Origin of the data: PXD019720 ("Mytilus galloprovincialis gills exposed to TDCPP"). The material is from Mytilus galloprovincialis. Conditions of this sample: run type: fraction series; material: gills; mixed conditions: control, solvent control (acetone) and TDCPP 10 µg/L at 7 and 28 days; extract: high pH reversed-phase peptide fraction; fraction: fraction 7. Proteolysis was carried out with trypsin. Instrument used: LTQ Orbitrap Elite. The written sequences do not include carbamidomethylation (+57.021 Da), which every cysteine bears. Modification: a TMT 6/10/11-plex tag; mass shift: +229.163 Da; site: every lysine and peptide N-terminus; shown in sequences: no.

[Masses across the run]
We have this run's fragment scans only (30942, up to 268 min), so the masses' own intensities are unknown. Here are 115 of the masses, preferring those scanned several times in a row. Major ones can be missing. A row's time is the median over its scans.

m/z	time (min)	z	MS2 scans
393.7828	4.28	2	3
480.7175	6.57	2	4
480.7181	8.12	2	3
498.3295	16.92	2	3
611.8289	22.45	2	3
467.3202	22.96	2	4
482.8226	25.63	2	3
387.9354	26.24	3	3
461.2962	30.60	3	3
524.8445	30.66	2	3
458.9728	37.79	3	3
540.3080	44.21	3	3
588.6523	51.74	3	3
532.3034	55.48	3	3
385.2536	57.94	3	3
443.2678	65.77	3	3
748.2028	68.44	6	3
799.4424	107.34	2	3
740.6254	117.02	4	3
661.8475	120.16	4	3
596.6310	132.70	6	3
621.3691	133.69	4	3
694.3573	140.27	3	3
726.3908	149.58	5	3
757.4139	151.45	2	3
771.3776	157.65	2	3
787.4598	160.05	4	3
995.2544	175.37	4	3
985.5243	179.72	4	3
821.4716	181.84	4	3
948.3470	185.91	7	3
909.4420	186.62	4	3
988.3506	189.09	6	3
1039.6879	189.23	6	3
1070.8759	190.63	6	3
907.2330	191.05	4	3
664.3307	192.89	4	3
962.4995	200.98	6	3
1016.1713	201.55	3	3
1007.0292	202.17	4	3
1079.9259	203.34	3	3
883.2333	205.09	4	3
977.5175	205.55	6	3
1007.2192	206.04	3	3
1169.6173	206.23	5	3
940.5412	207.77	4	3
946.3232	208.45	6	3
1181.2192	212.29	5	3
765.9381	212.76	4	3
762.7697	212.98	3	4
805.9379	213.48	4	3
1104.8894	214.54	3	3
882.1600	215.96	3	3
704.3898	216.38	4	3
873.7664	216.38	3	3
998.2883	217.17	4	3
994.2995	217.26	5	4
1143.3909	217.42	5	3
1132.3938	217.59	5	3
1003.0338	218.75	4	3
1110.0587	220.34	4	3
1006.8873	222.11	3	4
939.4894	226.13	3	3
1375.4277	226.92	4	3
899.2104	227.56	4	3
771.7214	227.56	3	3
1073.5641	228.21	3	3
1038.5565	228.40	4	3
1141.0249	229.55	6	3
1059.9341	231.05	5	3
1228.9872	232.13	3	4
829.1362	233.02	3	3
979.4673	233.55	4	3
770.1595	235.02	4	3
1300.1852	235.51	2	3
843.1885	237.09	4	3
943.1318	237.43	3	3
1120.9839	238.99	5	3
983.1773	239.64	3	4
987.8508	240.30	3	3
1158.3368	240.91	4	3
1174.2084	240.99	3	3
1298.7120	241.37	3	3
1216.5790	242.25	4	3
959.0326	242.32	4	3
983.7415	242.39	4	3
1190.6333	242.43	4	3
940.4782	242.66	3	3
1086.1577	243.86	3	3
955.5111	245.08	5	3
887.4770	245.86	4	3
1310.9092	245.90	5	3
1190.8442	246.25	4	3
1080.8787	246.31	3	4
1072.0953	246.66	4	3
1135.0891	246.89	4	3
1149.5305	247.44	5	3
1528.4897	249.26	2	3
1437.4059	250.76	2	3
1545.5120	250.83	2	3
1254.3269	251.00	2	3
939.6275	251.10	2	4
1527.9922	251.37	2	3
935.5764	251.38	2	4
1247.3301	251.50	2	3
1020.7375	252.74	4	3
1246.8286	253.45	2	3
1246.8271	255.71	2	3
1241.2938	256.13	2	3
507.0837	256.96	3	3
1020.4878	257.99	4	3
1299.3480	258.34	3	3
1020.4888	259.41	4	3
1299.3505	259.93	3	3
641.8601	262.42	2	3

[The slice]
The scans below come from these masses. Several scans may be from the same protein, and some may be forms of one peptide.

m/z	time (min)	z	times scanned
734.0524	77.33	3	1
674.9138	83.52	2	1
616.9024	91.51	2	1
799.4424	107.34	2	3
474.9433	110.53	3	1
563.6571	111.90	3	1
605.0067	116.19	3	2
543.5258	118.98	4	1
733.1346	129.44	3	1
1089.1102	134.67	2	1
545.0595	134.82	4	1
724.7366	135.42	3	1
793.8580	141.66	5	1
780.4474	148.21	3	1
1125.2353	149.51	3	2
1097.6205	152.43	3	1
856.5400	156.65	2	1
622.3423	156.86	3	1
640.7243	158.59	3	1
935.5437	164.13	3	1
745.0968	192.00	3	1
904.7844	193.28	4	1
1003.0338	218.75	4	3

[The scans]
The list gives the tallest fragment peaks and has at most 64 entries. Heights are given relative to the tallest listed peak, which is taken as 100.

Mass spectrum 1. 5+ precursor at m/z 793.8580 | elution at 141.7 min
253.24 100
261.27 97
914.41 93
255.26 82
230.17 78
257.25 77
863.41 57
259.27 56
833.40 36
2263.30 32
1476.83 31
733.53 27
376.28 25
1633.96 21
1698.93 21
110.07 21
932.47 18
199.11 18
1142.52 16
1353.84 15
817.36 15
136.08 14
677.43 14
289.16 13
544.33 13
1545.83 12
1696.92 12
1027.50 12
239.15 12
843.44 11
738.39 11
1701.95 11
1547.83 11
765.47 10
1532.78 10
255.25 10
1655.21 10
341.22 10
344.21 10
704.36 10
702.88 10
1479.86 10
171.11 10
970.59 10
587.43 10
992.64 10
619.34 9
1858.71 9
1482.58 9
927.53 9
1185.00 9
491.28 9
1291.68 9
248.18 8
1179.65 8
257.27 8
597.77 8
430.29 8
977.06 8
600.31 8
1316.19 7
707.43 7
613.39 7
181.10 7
Shortlist:
#1 GGFAGEDKPSAIIPTIVGYPKDESDKK | almost certain
Fragment ions: 376.28: y1 +K; 733.53: y2 +K; 1179.65: y6; 1633.96: y8 +PK; 927.53: y10++ +GY; 977.06: y11++ +V; 344.21: b2 +GG; 491.28: b3 +F; 619.34: b5 +AG; 863.41: b7 +ED; 702.88: b10++ +KPS; 738.39: b11++ +A; 1701.95: b13 +II; 136.08: imm Y; 230.17: intact tag

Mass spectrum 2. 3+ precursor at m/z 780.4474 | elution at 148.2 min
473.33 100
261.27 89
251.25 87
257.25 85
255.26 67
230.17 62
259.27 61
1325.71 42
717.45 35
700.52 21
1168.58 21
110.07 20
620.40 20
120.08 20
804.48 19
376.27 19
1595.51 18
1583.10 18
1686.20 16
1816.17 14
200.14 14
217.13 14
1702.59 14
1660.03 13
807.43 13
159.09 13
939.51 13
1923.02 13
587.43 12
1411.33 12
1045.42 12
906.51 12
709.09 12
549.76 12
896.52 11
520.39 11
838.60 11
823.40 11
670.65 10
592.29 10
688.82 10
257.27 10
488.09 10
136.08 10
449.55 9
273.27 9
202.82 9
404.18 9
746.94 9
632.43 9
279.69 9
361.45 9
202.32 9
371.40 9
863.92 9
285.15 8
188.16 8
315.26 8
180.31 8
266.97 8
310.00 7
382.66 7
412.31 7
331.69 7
Shortlist:
#1 KLMYSEDPLSPFPK | almost certain
Fragment ions: 376.27: y1 +K; 473.33: y2 +P; 620.40: y3 +F; 717.45: y4 +P; 804.48: y5 +S; 587.43: b1 +K; 700.52: b2 +L; 1325.71: b7; 120.08: imm F; 136.08: imm Y; 230.17: intact tag

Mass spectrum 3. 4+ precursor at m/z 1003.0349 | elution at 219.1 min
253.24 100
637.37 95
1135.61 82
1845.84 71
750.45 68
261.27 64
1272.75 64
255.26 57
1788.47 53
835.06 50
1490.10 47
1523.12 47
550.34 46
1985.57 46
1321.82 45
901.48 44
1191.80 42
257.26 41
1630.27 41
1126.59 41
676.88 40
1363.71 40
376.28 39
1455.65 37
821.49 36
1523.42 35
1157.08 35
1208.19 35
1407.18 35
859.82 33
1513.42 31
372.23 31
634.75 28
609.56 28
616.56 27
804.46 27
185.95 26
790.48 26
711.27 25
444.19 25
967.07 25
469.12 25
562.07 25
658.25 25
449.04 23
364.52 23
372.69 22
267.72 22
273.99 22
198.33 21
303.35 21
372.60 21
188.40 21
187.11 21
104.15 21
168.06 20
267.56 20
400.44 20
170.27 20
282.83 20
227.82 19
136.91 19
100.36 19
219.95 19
Shortlist:
#1 GKNQLMAAIGMNTEDSSNVLLDLGEQAISSSK | highly likely
Fragment ions: 376.28: y1 +K; 550.34: y3 +SS; 637.37: y4 +S; 750.45: y5 +I; 821.49: y6 +A; 1135.61: y9 +GEQ; 1363.71: y11 +DL; 1272.75: b8; 804.46: y6-NH3

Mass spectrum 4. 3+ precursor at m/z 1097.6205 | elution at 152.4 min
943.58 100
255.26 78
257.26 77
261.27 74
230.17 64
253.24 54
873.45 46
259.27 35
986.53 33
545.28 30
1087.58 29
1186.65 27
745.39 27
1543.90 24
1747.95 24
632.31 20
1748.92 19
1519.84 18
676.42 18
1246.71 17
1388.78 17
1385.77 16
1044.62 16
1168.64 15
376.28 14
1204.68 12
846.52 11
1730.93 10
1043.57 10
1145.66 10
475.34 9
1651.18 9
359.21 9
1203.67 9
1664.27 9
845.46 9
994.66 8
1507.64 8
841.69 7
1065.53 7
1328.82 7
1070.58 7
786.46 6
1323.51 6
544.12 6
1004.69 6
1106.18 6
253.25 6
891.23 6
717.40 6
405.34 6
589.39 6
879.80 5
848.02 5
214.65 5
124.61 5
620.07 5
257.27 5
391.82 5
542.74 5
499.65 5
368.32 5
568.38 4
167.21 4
Shortlist:
#1 EADSLQLTVKPMSSVTTTPGLSNVK | almost certain
Fragment ions: 376.28: y1 +K; 475.34: y2 +V; 589.39: y3 +N; 676.42: y4 +S; 846.52: y6 +GL; 943.58: y7 +P; 1044.62: y8 +T; 1145.66: y9 +T; 1246.71: y10 +T; 1519.84: y13 +SSV; 1747.95: y15 +PM; 359.21: b1 +E; 545.28: b3 +AD; 632.31: b4 +S; 745.39: b5 +L; 873.45: b6 +Q; 986.53: b7 +L; 1087.58: b8 +T; 1186.65: b9 +V; 1543.90: b10 +K; 1730.93: y15-NH3; 1168.64: b9-H2O; 717.40: a5; 845.46: a6; 230.17: intact tag

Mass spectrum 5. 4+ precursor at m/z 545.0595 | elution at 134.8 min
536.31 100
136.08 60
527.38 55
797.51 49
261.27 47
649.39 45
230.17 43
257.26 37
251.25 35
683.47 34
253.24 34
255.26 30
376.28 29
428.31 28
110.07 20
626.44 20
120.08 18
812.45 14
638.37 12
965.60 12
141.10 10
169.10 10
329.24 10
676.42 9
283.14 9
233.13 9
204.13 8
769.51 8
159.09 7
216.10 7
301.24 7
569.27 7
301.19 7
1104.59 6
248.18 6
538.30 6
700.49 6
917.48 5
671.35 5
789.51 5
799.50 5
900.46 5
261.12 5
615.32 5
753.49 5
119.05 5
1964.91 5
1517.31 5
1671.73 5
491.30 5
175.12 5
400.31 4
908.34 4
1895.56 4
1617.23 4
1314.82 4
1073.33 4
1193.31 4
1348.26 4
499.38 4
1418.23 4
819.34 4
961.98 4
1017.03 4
Shortlist:
#1 VVVVGNPANTNAYICK | almost certain
Fragment ions: 376.28: y1 +K; 536.31: y2 +C; 649.39: y3 +I; 812.45: y4 +Y; 329.24: b1 +V; 428.31: b2 +V; 527.38: b3 +V; 626.44: b4 +V; 683.47: b5 +G; 797.51: b6 +N; 965.60: b8 +PA; 301.24: a1; 400.31: a2; 499.38: a3; 769.51: a6; 141.10: internal PA-CO; 169.10: internal PA; 216.10: internal NT; 283.14: internal NPA; 569.27: internal PANTNA; 136.08: imm Y; 230.17: intact tag

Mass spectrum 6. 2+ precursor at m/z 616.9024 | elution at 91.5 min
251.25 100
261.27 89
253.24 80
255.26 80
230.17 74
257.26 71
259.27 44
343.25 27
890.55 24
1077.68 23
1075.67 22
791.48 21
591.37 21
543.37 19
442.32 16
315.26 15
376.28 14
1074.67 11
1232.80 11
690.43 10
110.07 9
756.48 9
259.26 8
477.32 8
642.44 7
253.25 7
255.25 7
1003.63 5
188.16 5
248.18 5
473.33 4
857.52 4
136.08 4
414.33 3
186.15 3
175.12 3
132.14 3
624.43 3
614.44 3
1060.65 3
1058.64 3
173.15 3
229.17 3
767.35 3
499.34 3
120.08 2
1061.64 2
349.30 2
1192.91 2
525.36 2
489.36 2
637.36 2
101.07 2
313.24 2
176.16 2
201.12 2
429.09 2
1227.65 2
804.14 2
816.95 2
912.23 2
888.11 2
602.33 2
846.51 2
Shortlist:
#1 LVTVNTK | about even
#2 IVTVNTK | about even
Leucine and isoleucine cannot be told apart here.
Fragment ions, taking the likeliest candidate: 376.28: y1 +K; 477.32: y2 +T; 591.37: y3 +N; 690.43: y4 +V; 791.48: y5 +T; 890.55: y6 +V; 343.25: b1 +L; 442.32: b2 +V; 543.37: b3 +T; 642.44: b4 +V; 756.48: b5 +N; 857.52: b6 +T; 525.36: b3-H2O; 624.43: b4-H2O; 315.26: a1; 414.33: a2; 614.44: a4; 1232.80: precursor; 230.17: intact tag

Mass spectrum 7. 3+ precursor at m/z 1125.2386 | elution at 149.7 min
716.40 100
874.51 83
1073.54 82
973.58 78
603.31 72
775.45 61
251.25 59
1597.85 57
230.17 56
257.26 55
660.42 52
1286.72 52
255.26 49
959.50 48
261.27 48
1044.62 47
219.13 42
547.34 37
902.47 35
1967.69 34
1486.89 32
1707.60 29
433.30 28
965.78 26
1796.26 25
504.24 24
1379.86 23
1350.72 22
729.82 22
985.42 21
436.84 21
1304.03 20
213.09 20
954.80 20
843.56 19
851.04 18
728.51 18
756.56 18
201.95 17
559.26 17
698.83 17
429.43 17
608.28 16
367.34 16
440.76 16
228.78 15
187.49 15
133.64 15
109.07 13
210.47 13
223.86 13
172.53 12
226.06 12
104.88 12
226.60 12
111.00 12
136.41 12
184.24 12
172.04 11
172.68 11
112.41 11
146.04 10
Shortlist:
#1 NCVIWGNHSSTQYPDVNQAVVDLNGK | almost certain
Fragment ions: 433.30: y2 +GK; 547.34: y3 +N; 660.42: y4 +L; 775.45: y5 +D; 874.51: y6 +V; 973.58: y7 +V; 1044.62: y8 +A; 1286.72: y10 +NQ; 1597.85: y13 +PDV; 504.24: b2 +NC; 603.31: b3 +V; 716.40: b4 +I; 902.47: b5 +W; 959.50: b6 +G; 1073.54: b7 +N; 213.09: internal PD; 230.17: intact tag

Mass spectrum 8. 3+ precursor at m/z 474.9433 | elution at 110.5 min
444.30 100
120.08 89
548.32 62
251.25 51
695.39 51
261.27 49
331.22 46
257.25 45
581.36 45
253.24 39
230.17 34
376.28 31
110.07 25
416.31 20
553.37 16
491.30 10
Shortlist:
#1 TIHFFGDK | almost certain
Fragment ions: 376.28: y1 +K; 491.30: y2 +D; 548.32: y3 +G; 695.39: y4 +F; 331.22: b1 +T; 444.30: b2 +I; 581.36: b3 +H; 416.31: a2; 553.37: a3; 120.08: imm F; 230.17: intact tag

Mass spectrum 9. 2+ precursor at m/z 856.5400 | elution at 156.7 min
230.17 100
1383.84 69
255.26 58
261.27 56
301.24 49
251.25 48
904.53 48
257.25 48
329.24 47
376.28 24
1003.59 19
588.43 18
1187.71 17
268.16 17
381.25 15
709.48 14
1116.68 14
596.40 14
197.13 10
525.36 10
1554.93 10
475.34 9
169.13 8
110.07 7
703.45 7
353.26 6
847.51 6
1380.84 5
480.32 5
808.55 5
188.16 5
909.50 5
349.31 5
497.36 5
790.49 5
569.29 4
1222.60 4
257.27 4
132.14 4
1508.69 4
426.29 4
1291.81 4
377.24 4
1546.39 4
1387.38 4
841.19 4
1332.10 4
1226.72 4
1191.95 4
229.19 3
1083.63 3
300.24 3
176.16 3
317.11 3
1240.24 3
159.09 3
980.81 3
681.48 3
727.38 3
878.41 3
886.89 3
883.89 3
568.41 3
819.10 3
Shortlist:
#1 VPVALVGGSDLVK | almost certain
Fragment ions: 376.28: y1 +K; 475.34: y2 +V; 588.43: y3 +L; 703.45: y4 +D; 790.49: y5 +S; 847.51: y6 +G; 904.53: y7 +G; 1003.59: y8 +V; 1116.68: y9 +L; 1187.71: y10 +A; 1383.84: y12 +PV; 329.24: b1 +V; 426.29: b2 +P; 525.36: b3 +V; 596.40: b4 +A; 709.48: b5 +L; 808.55: b6 +V; 301.24: a1; 497.36: a3; 568.41: a4; 681.48: a5; 169.13: internal PV-CO; 197.13: internal PV; 268.16: internal PVA; 317.11: internal GGSD; 381.25: internal PVAL; 480.32: internal PVALV; 230.17: intact tag

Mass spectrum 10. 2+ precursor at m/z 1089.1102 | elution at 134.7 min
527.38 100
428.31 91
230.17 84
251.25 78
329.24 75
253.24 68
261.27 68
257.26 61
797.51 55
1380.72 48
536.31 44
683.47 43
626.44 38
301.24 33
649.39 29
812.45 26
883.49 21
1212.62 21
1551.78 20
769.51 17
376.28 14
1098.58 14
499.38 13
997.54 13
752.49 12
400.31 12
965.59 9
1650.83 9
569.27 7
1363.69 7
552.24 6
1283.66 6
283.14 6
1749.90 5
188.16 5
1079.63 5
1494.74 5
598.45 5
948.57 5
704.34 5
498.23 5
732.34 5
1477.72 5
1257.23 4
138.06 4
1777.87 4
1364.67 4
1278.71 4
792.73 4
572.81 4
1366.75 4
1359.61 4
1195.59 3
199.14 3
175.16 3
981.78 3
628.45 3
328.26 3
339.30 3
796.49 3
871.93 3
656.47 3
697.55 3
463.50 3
Same neutral mass as scan 5, in a different charge state and at about the same time. Shared peaks include scan 5's b4, b5, b6, b8, y1, y2, y3 and y4.
Shortlist:
#1 VVVVGNPANTNAYICK | almost certain
Fragment ions: 376.28: y1 +K; 536.31: y2 +C; 649.39: y3 +I; 812.45: y4 +Y; 883.49: y5 +A; 997.54: y6 +N; 1098.58: y7 +T; 1212.62: y8 +N; 1283.66: y9 +A; 1380.72: y10 +P; 1494.74: y11 +N; 1551.78: y12 +G; 1650.83: y13 +V; 329.24: b1 +V; 428.31: b2 +V; 527.38: b3 +V; 626.44: b4 +V; 683.47: b5 +G; 797.51: b6 +N; 965.59: b8 +PA; 1079.63: b9 +N; 1195.59: y8-NH3; 1363.69: y10-NH3; 1477.72: y11-NH3; 948.57: b8-NH3; 301.24: a1; 400.31: a2; 499.38: a3; 598.45: a4; 769.51: a6; 199.14: internal VV; 283.14: internal NPA; 498.23: internal PANTN; 569.27: internal PANTNA; 230.17: intact tag

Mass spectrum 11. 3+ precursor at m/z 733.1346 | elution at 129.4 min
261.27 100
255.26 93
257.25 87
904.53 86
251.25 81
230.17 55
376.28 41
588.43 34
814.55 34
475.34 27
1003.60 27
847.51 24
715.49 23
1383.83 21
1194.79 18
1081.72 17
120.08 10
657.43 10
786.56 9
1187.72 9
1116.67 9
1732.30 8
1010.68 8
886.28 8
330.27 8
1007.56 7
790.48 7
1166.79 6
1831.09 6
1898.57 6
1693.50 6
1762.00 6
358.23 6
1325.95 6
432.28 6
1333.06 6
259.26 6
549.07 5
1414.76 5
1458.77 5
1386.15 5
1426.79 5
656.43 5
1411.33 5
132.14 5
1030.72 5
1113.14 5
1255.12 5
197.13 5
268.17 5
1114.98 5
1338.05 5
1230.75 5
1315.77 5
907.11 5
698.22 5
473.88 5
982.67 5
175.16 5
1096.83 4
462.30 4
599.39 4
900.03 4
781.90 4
Against scan 9, this peptide measures about 485.32 Da heavier. Recurring here: that scan's y3, y5, y6, y7, y8, y9, y10 and y12. Shifted by that mass: that scan's b1 to 814.55 (b3 here), b3 to 1010.68 (b5 here), b4 to 1081.72 (b6 here), b5 to 1194.79 (b7 here).
Shortlist:
#1 QKVPVALVGGSDLVK | almost certain
Fragment ions: 376.28: y1 +K; 475.34: y2 +V; 588.43: y3 +L; 790.48: y5 +SD; 847.51: y6 +G; 904.53: y7 +G; 1003.60: y8 +V; 1116.67: y9 +L; 1187.72: y10 +A; 1383.83: y12 +PV; 358.23: b1 +Q; 715.49: b2 +K; 814.55: b3 +V; 1010.68: b5 +PV; 1081.72: b6 +A; 1194.79: b7 +L; 786.56: a3; 982.67: a5; 268.17: internal PVA; 230.17: intact tag

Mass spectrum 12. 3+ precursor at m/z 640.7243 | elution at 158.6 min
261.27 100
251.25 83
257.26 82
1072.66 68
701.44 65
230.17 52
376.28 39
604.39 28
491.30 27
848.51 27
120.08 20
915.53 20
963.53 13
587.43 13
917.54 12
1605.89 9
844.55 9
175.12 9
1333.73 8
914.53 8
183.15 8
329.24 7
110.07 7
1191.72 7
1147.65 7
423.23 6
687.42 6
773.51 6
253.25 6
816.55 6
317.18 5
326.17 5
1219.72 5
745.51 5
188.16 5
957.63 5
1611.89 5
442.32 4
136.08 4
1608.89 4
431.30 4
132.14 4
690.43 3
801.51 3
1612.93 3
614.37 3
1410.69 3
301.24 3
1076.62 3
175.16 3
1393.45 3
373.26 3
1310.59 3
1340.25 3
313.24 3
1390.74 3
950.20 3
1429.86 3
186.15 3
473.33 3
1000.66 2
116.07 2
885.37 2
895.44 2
Shortlist:
#1 KWALDFPLDK | almost certain
Fragment ions: 376.28: y1 +K; 491.30: y2 +D; 604.39: y3 +L; 701.44: y4 +P; 848.51: y5 +F; 963.53: y6 +D; 1076.62: y7 +L; 1147.65: y8 +A; 1333.73: y9 +W; 587.43: b1 +K; 773.51: b2 +W; 844.55: b3 +A; 957.63: b4 +L; 1072.66: b5 +D; 1219.72: b6 +F; 1429.86: b8 +PL; 745.51: a2; 816.55: a3; 1191.72: a6; 326.17: internal PLD; 120.08: imm F; 230.17: intact tag

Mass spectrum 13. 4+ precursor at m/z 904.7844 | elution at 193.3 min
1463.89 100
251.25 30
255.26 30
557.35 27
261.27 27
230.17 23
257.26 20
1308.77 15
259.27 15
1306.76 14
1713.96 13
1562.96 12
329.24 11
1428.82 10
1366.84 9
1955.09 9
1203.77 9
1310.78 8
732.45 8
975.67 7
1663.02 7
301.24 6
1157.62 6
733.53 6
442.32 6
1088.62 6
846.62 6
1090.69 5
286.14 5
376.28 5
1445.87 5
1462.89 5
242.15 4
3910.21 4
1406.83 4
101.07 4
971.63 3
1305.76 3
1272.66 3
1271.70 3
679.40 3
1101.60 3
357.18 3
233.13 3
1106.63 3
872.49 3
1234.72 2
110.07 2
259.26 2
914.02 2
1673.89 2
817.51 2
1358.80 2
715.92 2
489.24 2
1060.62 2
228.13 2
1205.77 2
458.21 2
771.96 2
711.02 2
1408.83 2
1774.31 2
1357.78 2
Shortlist:
#1 VIN[+0.9840]GKPSMAAIGDLQVVPYLDELKK | almost certain
Fragment ions: 376.28: y1 +K; 733.53: y2 +K; 846.62: y3 +L; 975.67: y4 +E; 1090.69: y5 +D; 1203.77: y6 +L; 1366.84: y7 +Y; 1463.89: y8 +P; 732.45: y8++; 1562.96: y9 +V; 329.24: b1 +V; 442.32: b2 +I; 557.35: b3 +N[+0.9840]; 971.63: b5 +GK; 1357.78: b9; 679.40: b9++; 1428.82: b10 +A; 1713.96: b13 +IGD; 914.02: b14++ +L; 1955.09: b15 +Q; 1445.87: y8-H2O; 301.24: a1; 228.13: internal QV; 242.15: internal LQ; 286.14: internal IN[+0.9840]G; 357.18: internal DLQ; 458.21: internal PSMAA; 489.24: internal PYLD; 101.07: imm Q; 230.17: intact tag; 1358.80: b9 M+1

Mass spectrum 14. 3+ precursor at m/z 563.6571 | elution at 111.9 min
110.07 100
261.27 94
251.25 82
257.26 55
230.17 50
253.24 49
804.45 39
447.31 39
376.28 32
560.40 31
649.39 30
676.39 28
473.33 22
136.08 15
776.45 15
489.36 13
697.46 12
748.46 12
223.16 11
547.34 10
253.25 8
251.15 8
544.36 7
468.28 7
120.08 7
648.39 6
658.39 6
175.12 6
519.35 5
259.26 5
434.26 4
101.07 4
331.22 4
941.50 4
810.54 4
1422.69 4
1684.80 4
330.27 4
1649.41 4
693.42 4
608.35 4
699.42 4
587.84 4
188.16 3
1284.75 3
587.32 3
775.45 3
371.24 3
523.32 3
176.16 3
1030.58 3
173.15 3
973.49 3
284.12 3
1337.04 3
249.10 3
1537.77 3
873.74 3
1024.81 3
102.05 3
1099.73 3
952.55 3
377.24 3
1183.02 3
Shortlist:
#1 FGIEQHVCLK | almost certain
Fragment ions: 376.28: y1 +K; 489.36: y2 +L; 649.39: y3 +C; 748.46: y4 +V; 377.24: b1 +F; 434.26: b2 +G; 547.34: b3 +I; 676.39: b4 +E; 804.45: b5 +Q; 941.50: b6 +H; 519.35: a3; 648.39: a4; 776.45: a5; 101.07: imm Q; 102.05: imm E; 110.07: imm H; 120.08: imm F; 230.17: intact tag

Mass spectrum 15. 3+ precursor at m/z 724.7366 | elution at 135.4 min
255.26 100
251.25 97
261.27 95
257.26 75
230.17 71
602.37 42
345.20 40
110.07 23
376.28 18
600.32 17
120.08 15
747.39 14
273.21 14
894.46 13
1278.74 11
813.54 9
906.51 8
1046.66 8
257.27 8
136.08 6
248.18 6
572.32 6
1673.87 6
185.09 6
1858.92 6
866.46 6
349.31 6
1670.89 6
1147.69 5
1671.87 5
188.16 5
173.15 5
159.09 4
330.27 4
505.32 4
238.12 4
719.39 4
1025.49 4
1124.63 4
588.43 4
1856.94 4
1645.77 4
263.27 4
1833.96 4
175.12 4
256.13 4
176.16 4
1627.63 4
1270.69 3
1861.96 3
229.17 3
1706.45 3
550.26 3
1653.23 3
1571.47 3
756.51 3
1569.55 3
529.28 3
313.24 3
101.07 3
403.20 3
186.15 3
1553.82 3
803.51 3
Shortlist:
#1 DPSAFFMTSKPEK | almost certain
Fragment ions: 376.28: y1 +K; 505.32: y2 +E; 602.37: y3 +P; 1046.66: y5 +SK; 1278.74: y7 +MT; 345.20: b1 +D; 529.28: b3 +PS; 600.32: b4 +A; 747.39: b5 +F; 894.46: b6 +F; 1025.49: b7 +M; 1553.82: b10-NH3; 572.32: a4; 719.39: a5; 866.46: a6; 238.12: internal PSA-H2O; 256.13: internal PSA; 403.20: internal PSAF; 550.26: internal PSAFF; 120.08: imm F; 230.17: intact tag

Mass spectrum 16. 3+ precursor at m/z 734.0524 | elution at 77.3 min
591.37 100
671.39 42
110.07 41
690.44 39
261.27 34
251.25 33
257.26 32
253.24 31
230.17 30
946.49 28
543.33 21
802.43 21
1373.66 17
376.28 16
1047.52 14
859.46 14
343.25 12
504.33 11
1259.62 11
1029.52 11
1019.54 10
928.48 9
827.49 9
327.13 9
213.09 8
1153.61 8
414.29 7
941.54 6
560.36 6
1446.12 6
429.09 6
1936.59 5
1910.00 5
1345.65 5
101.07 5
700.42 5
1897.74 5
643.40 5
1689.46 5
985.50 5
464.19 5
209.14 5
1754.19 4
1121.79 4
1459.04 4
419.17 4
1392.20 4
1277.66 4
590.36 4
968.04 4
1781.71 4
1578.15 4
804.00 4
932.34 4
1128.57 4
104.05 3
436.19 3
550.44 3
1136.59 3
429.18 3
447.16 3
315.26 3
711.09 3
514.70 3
Shortlist:
#1 IAEQMGSTPDNHVSQK | almost certain
Fragment ions: 376.28: y1 +K; 504.33: y2 +Q; 591.37: y3 +S; 690.44: y4 +V; 827.49: y5 +H; 941.54: y6 +N; 1153.61: y8 +PD; 343.25: b1 +I; 414.29: b2 +A; 543.33: b3 +E; 671.39: b4 +Q; 802.43: b5 +M; 859.46: b6 +G; 946.49: b7 +S; 1259.62: b10 +TPD; 1373.66: b11 +N; 1136.59: y8-NH3; 928.48: b7-H2O; 1029.52: b8-H2O; 315.26: a1; 643.40: a4; 213.09: internal PD; 327.13: internal PDN; 464.19: internal PDNH; 101.07: imm Q; 104.05: imm M; 110.07: imm H; 230.17: intact tag

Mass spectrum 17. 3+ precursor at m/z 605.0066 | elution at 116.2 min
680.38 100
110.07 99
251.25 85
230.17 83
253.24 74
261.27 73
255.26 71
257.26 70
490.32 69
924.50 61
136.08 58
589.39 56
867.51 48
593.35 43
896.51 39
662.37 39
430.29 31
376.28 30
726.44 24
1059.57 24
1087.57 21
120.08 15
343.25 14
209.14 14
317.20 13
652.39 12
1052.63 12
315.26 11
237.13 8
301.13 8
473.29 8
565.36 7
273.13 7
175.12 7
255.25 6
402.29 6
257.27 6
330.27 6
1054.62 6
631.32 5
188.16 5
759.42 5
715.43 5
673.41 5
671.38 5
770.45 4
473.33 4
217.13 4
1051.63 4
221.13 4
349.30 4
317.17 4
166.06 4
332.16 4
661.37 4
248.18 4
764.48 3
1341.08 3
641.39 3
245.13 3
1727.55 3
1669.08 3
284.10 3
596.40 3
Shortlist:
#1 SLYSPFYHVNK | almost certain
Fragment ions: 376.28: y1 +K; 490.32: y2 +N; 589.39: y3 +V; 726.44: y4 +H; 317.20: b1 +S; 430.29: b2 +L; 593.35: b3 +Y; 680.38: b4 +S; 924.50: b6 +PF; 1087.57: b7 +Y; 473.29: y2-NH3; 662.37: b4-H2O; 759.42: b5-H2O; 402.29: a2; 565.36: a3; 652.39: a4; 896.51: a6; 1059.57: a7; 209.14: internal HV-CO; 217.13: internal PF-CO; 237.13: internal HV; 245.13: internal PF; 273.13: internal YH-CO; 301.13: internal YH; 332.16: internal SPF; 110.07: imm H; 120.08: imm F; 136.08: imm Y; 230.17: intact tag

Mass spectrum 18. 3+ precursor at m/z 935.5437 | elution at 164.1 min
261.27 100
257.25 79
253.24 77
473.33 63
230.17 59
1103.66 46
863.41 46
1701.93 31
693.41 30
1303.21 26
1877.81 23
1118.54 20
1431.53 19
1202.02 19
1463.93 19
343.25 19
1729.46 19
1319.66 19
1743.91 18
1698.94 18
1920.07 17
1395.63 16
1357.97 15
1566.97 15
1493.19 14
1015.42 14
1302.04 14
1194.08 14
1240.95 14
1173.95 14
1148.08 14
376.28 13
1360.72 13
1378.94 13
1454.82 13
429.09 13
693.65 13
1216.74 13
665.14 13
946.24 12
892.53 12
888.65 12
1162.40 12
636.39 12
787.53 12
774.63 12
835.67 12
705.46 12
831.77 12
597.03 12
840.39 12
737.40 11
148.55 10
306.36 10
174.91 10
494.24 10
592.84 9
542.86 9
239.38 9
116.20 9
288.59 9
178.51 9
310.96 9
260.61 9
Compared with scan 1, the neutral mass is about 1160.64 Da lighter. Shared peaks include scan 1's b7, b13 and y1. Moved by the same mass: that scan's y8 to 473.33 (y2 here).
Shortlist:
#1 GGFAGEDKPSAIIPTIVGYPK | highly likely
Fragment ions: 376.28: y1 +K; 473.33: y2 +P; 636.39: y3 +Y; 693.41: y4 +G; 1103.66: y8; 1216.74: y9 +I; 863.41: b7; 1701.93: b13; 1566.97: y13-H2O; 230.17: intact tag

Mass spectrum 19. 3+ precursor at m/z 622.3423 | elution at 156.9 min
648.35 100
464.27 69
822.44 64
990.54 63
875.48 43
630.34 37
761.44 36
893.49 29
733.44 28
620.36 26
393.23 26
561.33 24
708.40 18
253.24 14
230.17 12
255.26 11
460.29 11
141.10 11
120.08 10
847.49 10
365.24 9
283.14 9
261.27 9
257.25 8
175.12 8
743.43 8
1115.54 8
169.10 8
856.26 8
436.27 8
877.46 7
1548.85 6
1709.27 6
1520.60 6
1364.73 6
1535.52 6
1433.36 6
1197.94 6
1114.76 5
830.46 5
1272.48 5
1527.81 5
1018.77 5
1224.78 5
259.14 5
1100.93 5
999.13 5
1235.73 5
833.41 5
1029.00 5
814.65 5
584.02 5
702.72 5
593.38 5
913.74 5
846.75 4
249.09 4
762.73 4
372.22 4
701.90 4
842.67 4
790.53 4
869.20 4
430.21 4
Shortlist:
#1 YAPSINPANFTALTR | almost certain
Fragment ions: 175.12: y1 +R; 460.29: y4 +ALT; 708.40: y6 +FT; 822.44: y7 +N; 893.49: y8 +A; 990.54: y9 +P; 393.23: b1 +Y; 464.27: b2 +A; 648.35: b4 +PS; 761.44: b5 +I; 875.48: b6 +N; 259.14: y2-NH3; 372.22: y3-NH3; 630.34: b4-H2O; 743.43: b5-H2O; 365.24: a1; 436.27: a2; 620.36: a4; 733.44: a5; 847.49: a6; 141.10: internal AP-CO; 169.10: internal AP; 283.14: internal NPA; 430.21: internal PANF; 120.08: imm F; 230.17: intact tag

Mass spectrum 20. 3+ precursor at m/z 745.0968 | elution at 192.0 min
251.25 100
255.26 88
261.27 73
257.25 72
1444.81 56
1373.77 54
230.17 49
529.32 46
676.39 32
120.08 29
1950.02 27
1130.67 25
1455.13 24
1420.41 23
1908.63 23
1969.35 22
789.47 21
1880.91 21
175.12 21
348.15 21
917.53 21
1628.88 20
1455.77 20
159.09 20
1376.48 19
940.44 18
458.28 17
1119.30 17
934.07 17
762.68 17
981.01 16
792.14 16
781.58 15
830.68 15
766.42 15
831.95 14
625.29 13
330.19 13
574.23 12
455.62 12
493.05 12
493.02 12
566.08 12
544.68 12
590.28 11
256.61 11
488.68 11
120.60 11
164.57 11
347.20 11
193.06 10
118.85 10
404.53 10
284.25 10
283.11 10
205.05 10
Shortlist:
#1 VEAFIAGWGLDEALKR | almost certain
Fragment ions: 175.12: y1 +R; 1130.67: y8; 1373.77: y10 +GW; 1444.81: y11 +A; 458.28: b2 +VE; 529.32: b3 +A; 676.39: b4 +F; 789.47: b5 +I; 917.53: b7 +AG; 348.15: internal EAF; 120.08: imm F; 159.09: imm W; 230.17: intact tag

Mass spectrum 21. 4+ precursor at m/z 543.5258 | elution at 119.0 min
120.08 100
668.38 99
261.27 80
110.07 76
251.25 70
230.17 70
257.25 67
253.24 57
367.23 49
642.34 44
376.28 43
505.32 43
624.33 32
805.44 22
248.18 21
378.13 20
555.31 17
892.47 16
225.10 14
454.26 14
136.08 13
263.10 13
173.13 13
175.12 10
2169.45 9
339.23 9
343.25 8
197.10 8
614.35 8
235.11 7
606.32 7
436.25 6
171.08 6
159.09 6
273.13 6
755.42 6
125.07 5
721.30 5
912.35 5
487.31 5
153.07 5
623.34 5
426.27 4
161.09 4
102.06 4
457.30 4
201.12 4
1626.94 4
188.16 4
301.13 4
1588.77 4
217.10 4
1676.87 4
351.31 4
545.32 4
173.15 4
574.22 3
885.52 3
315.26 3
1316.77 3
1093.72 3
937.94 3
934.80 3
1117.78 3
Shortlist:
#1 HSTSIFDDFSHYEK | almost certain
Fragment ions: 376.28: y1 +K; 505.32: y2 +E; 668.38: y3 +Y; 805.44: y4 +H; 892.47: y5 +S; 367.23: b1 +H; 454.26: b2 +S; 555.31: b3 +T; 642.34: b4 +S; 755.42: b5 +I; 487.31: y2-H2O; 436.25: b2-H2O; 624.33: b4-H2O; 339.23: a1; 426.27: a2; 614.35: a4; 173.13: internal SI-CO; 197.10: internal SH-CO; 201.12: internal SI; 217.10: internal FS-H2O; 225.10: internal SH; 235.11: internal FS; 263.10: internal FD; 273.13: internal HY-CO; 301.13: internal HY; 378.13: internal FDD; 102.06: imm E; 110.07: imm H; 120.08: imm F; 136.08: imm Y; 230.17: intact tag

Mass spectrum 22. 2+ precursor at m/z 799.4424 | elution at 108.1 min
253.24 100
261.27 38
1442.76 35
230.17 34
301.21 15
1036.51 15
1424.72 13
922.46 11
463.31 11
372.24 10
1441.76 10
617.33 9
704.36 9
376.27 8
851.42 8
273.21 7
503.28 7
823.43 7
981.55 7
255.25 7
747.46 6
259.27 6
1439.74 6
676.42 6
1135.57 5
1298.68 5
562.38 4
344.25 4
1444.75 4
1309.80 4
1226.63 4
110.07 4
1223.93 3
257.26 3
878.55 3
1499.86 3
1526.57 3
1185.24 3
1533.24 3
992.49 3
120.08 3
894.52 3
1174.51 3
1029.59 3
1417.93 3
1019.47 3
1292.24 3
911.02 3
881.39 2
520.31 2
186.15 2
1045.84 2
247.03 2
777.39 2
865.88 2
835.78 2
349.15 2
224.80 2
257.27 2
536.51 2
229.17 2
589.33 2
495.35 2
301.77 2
Shortlist:
#1 AAM[+15.9949]NAFANVSK | almost certain
Fragment ions: 376.27: y1 +K; 463.31: y2 +S; 562.38: y3 +V; 676.42: y4 +N; 747.46: y5 +A; 894.52: y6 +F; 1226.63: y9 +M[+15.9949]NA; 301.21: b1 +A; 372.24: b2 +A; 704.36: b5 +M[+15.9949]NA; 851.42: b6 +F; 922.46: b7 +A; 1036.51: b8 +N; 1135.57: b9 +V; 1019.47: b8-NH3; 273.21: a1; 344.25: a2; 823.43: a6; 120.08: imm F; 230.17: intact tag

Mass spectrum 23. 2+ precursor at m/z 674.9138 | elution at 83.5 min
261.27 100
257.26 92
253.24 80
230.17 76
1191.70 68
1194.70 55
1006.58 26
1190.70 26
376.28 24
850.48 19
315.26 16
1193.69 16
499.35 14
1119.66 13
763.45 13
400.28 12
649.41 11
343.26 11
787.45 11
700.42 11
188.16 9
Shortlist:
#1 LGVSNSSVK | almost certain
Fragment ions: 376.28: y1 +K; 649.41: y4 +SSV; 763.45: y5 +N; 850.48: y6 +S; 1006.58: y8 +GV; 343.26: b1 +L; 400.28: b2 +G; 499.35: b3 +V; 700.42: b5 +SN; 787.45: b6 +S; 315.26: a1; 230.17: intact tag

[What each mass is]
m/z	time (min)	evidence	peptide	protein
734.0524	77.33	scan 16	IAEQMGSTPDNHVSQK	Phosphomannomutase (A0A8B6DHY4)
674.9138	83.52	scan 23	LGVSNSSVK	Malate dehydrogenase (Q3S892)
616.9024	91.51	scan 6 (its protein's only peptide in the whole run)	LVTVNTK (I or L uncertain)	Leucine-rich repeat-containing protein 43 (A0A8B6G3R5) (rests on one peptide)
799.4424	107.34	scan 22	AAM[+15.9949]NAFANVSK	Ubiquinol-cytochrome c reductase core subunit 2 (A0A8B6BL03)
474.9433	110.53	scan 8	TIHFFGDK	Phosphomannomutase (A0A8B6DHY4)
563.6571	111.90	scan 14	FGIEQHVCLK	Uncharacterized protein (A0A8B6BGP5)
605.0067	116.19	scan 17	SLYSPFYHVNK	Ubiquinol-cytochrome c reductase core subunit 2 (A0A8B6BL03)
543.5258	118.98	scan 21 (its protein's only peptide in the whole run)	HSTSIFDDFSHYEK	YTH domain-containing family protein (A0A8B6H3F8) (rests on one peptide)
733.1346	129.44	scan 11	QKVPVALVGGSDLVK	Phosphomannomutase (A0A8B6DHY4)
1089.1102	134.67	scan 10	VVVVGNPANTNAYICK	Malate dehydrogenase (Q3S892)
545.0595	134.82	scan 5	VVVVGNPANTNAYICK	Malate dehydrogenase (Q3S892)
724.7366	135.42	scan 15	DPSAFFMTSKPEK	Uncharacterized protein (A0A8B6BW23)
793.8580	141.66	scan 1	GGFAGEDKPSAIIPTIVGYPKDESDKK	Actin (A0A8B6ERQ9)
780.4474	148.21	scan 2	KLMYSEDPLSPFPK	Uncharacterized protein (A0A8B6EN21)
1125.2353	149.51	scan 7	NCVIWGNHSSTQYPDVNQAVVDLNGK	Malate dehydrogenase (Q3S892)
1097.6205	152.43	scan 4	EADSLQLTVKPMSSVTTTPGLSNVK	Uncharacterized protein (A0A8B6DR16)
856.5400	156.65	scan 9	VPVALVGGSDLVK	Phosphomannomutase (A0A8B6DHY4)
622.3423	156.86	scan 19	YAPSINPANFTALTR	Malate dehydrogenase (Q3S892)
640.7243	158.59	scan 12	KWALDFPLDK	Uncharacterized protein (A0A8B6BGP5)
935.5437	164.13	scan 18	GGFAGEDKPSAIIPTIVGYPK	Actin (A0A8B6ERQ9)
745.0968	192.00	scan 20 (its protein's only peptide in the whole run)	VEAFIAGWGLDEALKR	phosphoenolpyruvate mutase (A0A8B6HP01) (rests on one peptide)
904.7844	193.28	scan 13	VIN[+0.9840]GKPSMAAIGDLQVVPYLDELKK	Ubiquinol-cytochrome c reductase core subunit 2 (A0A8B6BL03)
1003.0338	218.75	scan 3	GKNQLMAAIGMNTEDSSNVLLDLGEQAISSSK	Ubiquinol-cytochrome c reductase core subunit 2 (A0A8B6BL03)

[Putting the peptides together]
- Scans 1 and 18: 2 peptides of Actin (MGAL_10B016333, A0A8B6ERQ9). These scans cover residues 17-43 of its 371 residues.
- Scans 3, 13, 17 and 22: 4 peptides of Ubiquinol-cytochrome c reductase core subunit 2 (MGAL_10B022994, A0A8B6BL03). These scans cover residues 192-202, 360-370, 381-412 and 438-462 of its 462 residues.
- Scans 5, 7, 10, 19 and 23: 4 peptides of Malate dehydrogenase (MGAL_10B049307, Q3S892). These scans cover residues 126-141, 143-157 and 171-205 of its 333 residues.
- Scans 8, 9, 11 and 16: 4 peptides of Phosphomannomutase (MGAL_10B014054, A0A8B6DHY4). These scans cover residues 40-70 and 210-217 of its 255 residues.
- Scans 12 and 14: 2 peptides of Uncharacterized protein (MGAL_10B008668, A0A8B6BGP5). These scans cover residues 14-23 and 231-240 of its 252 residues.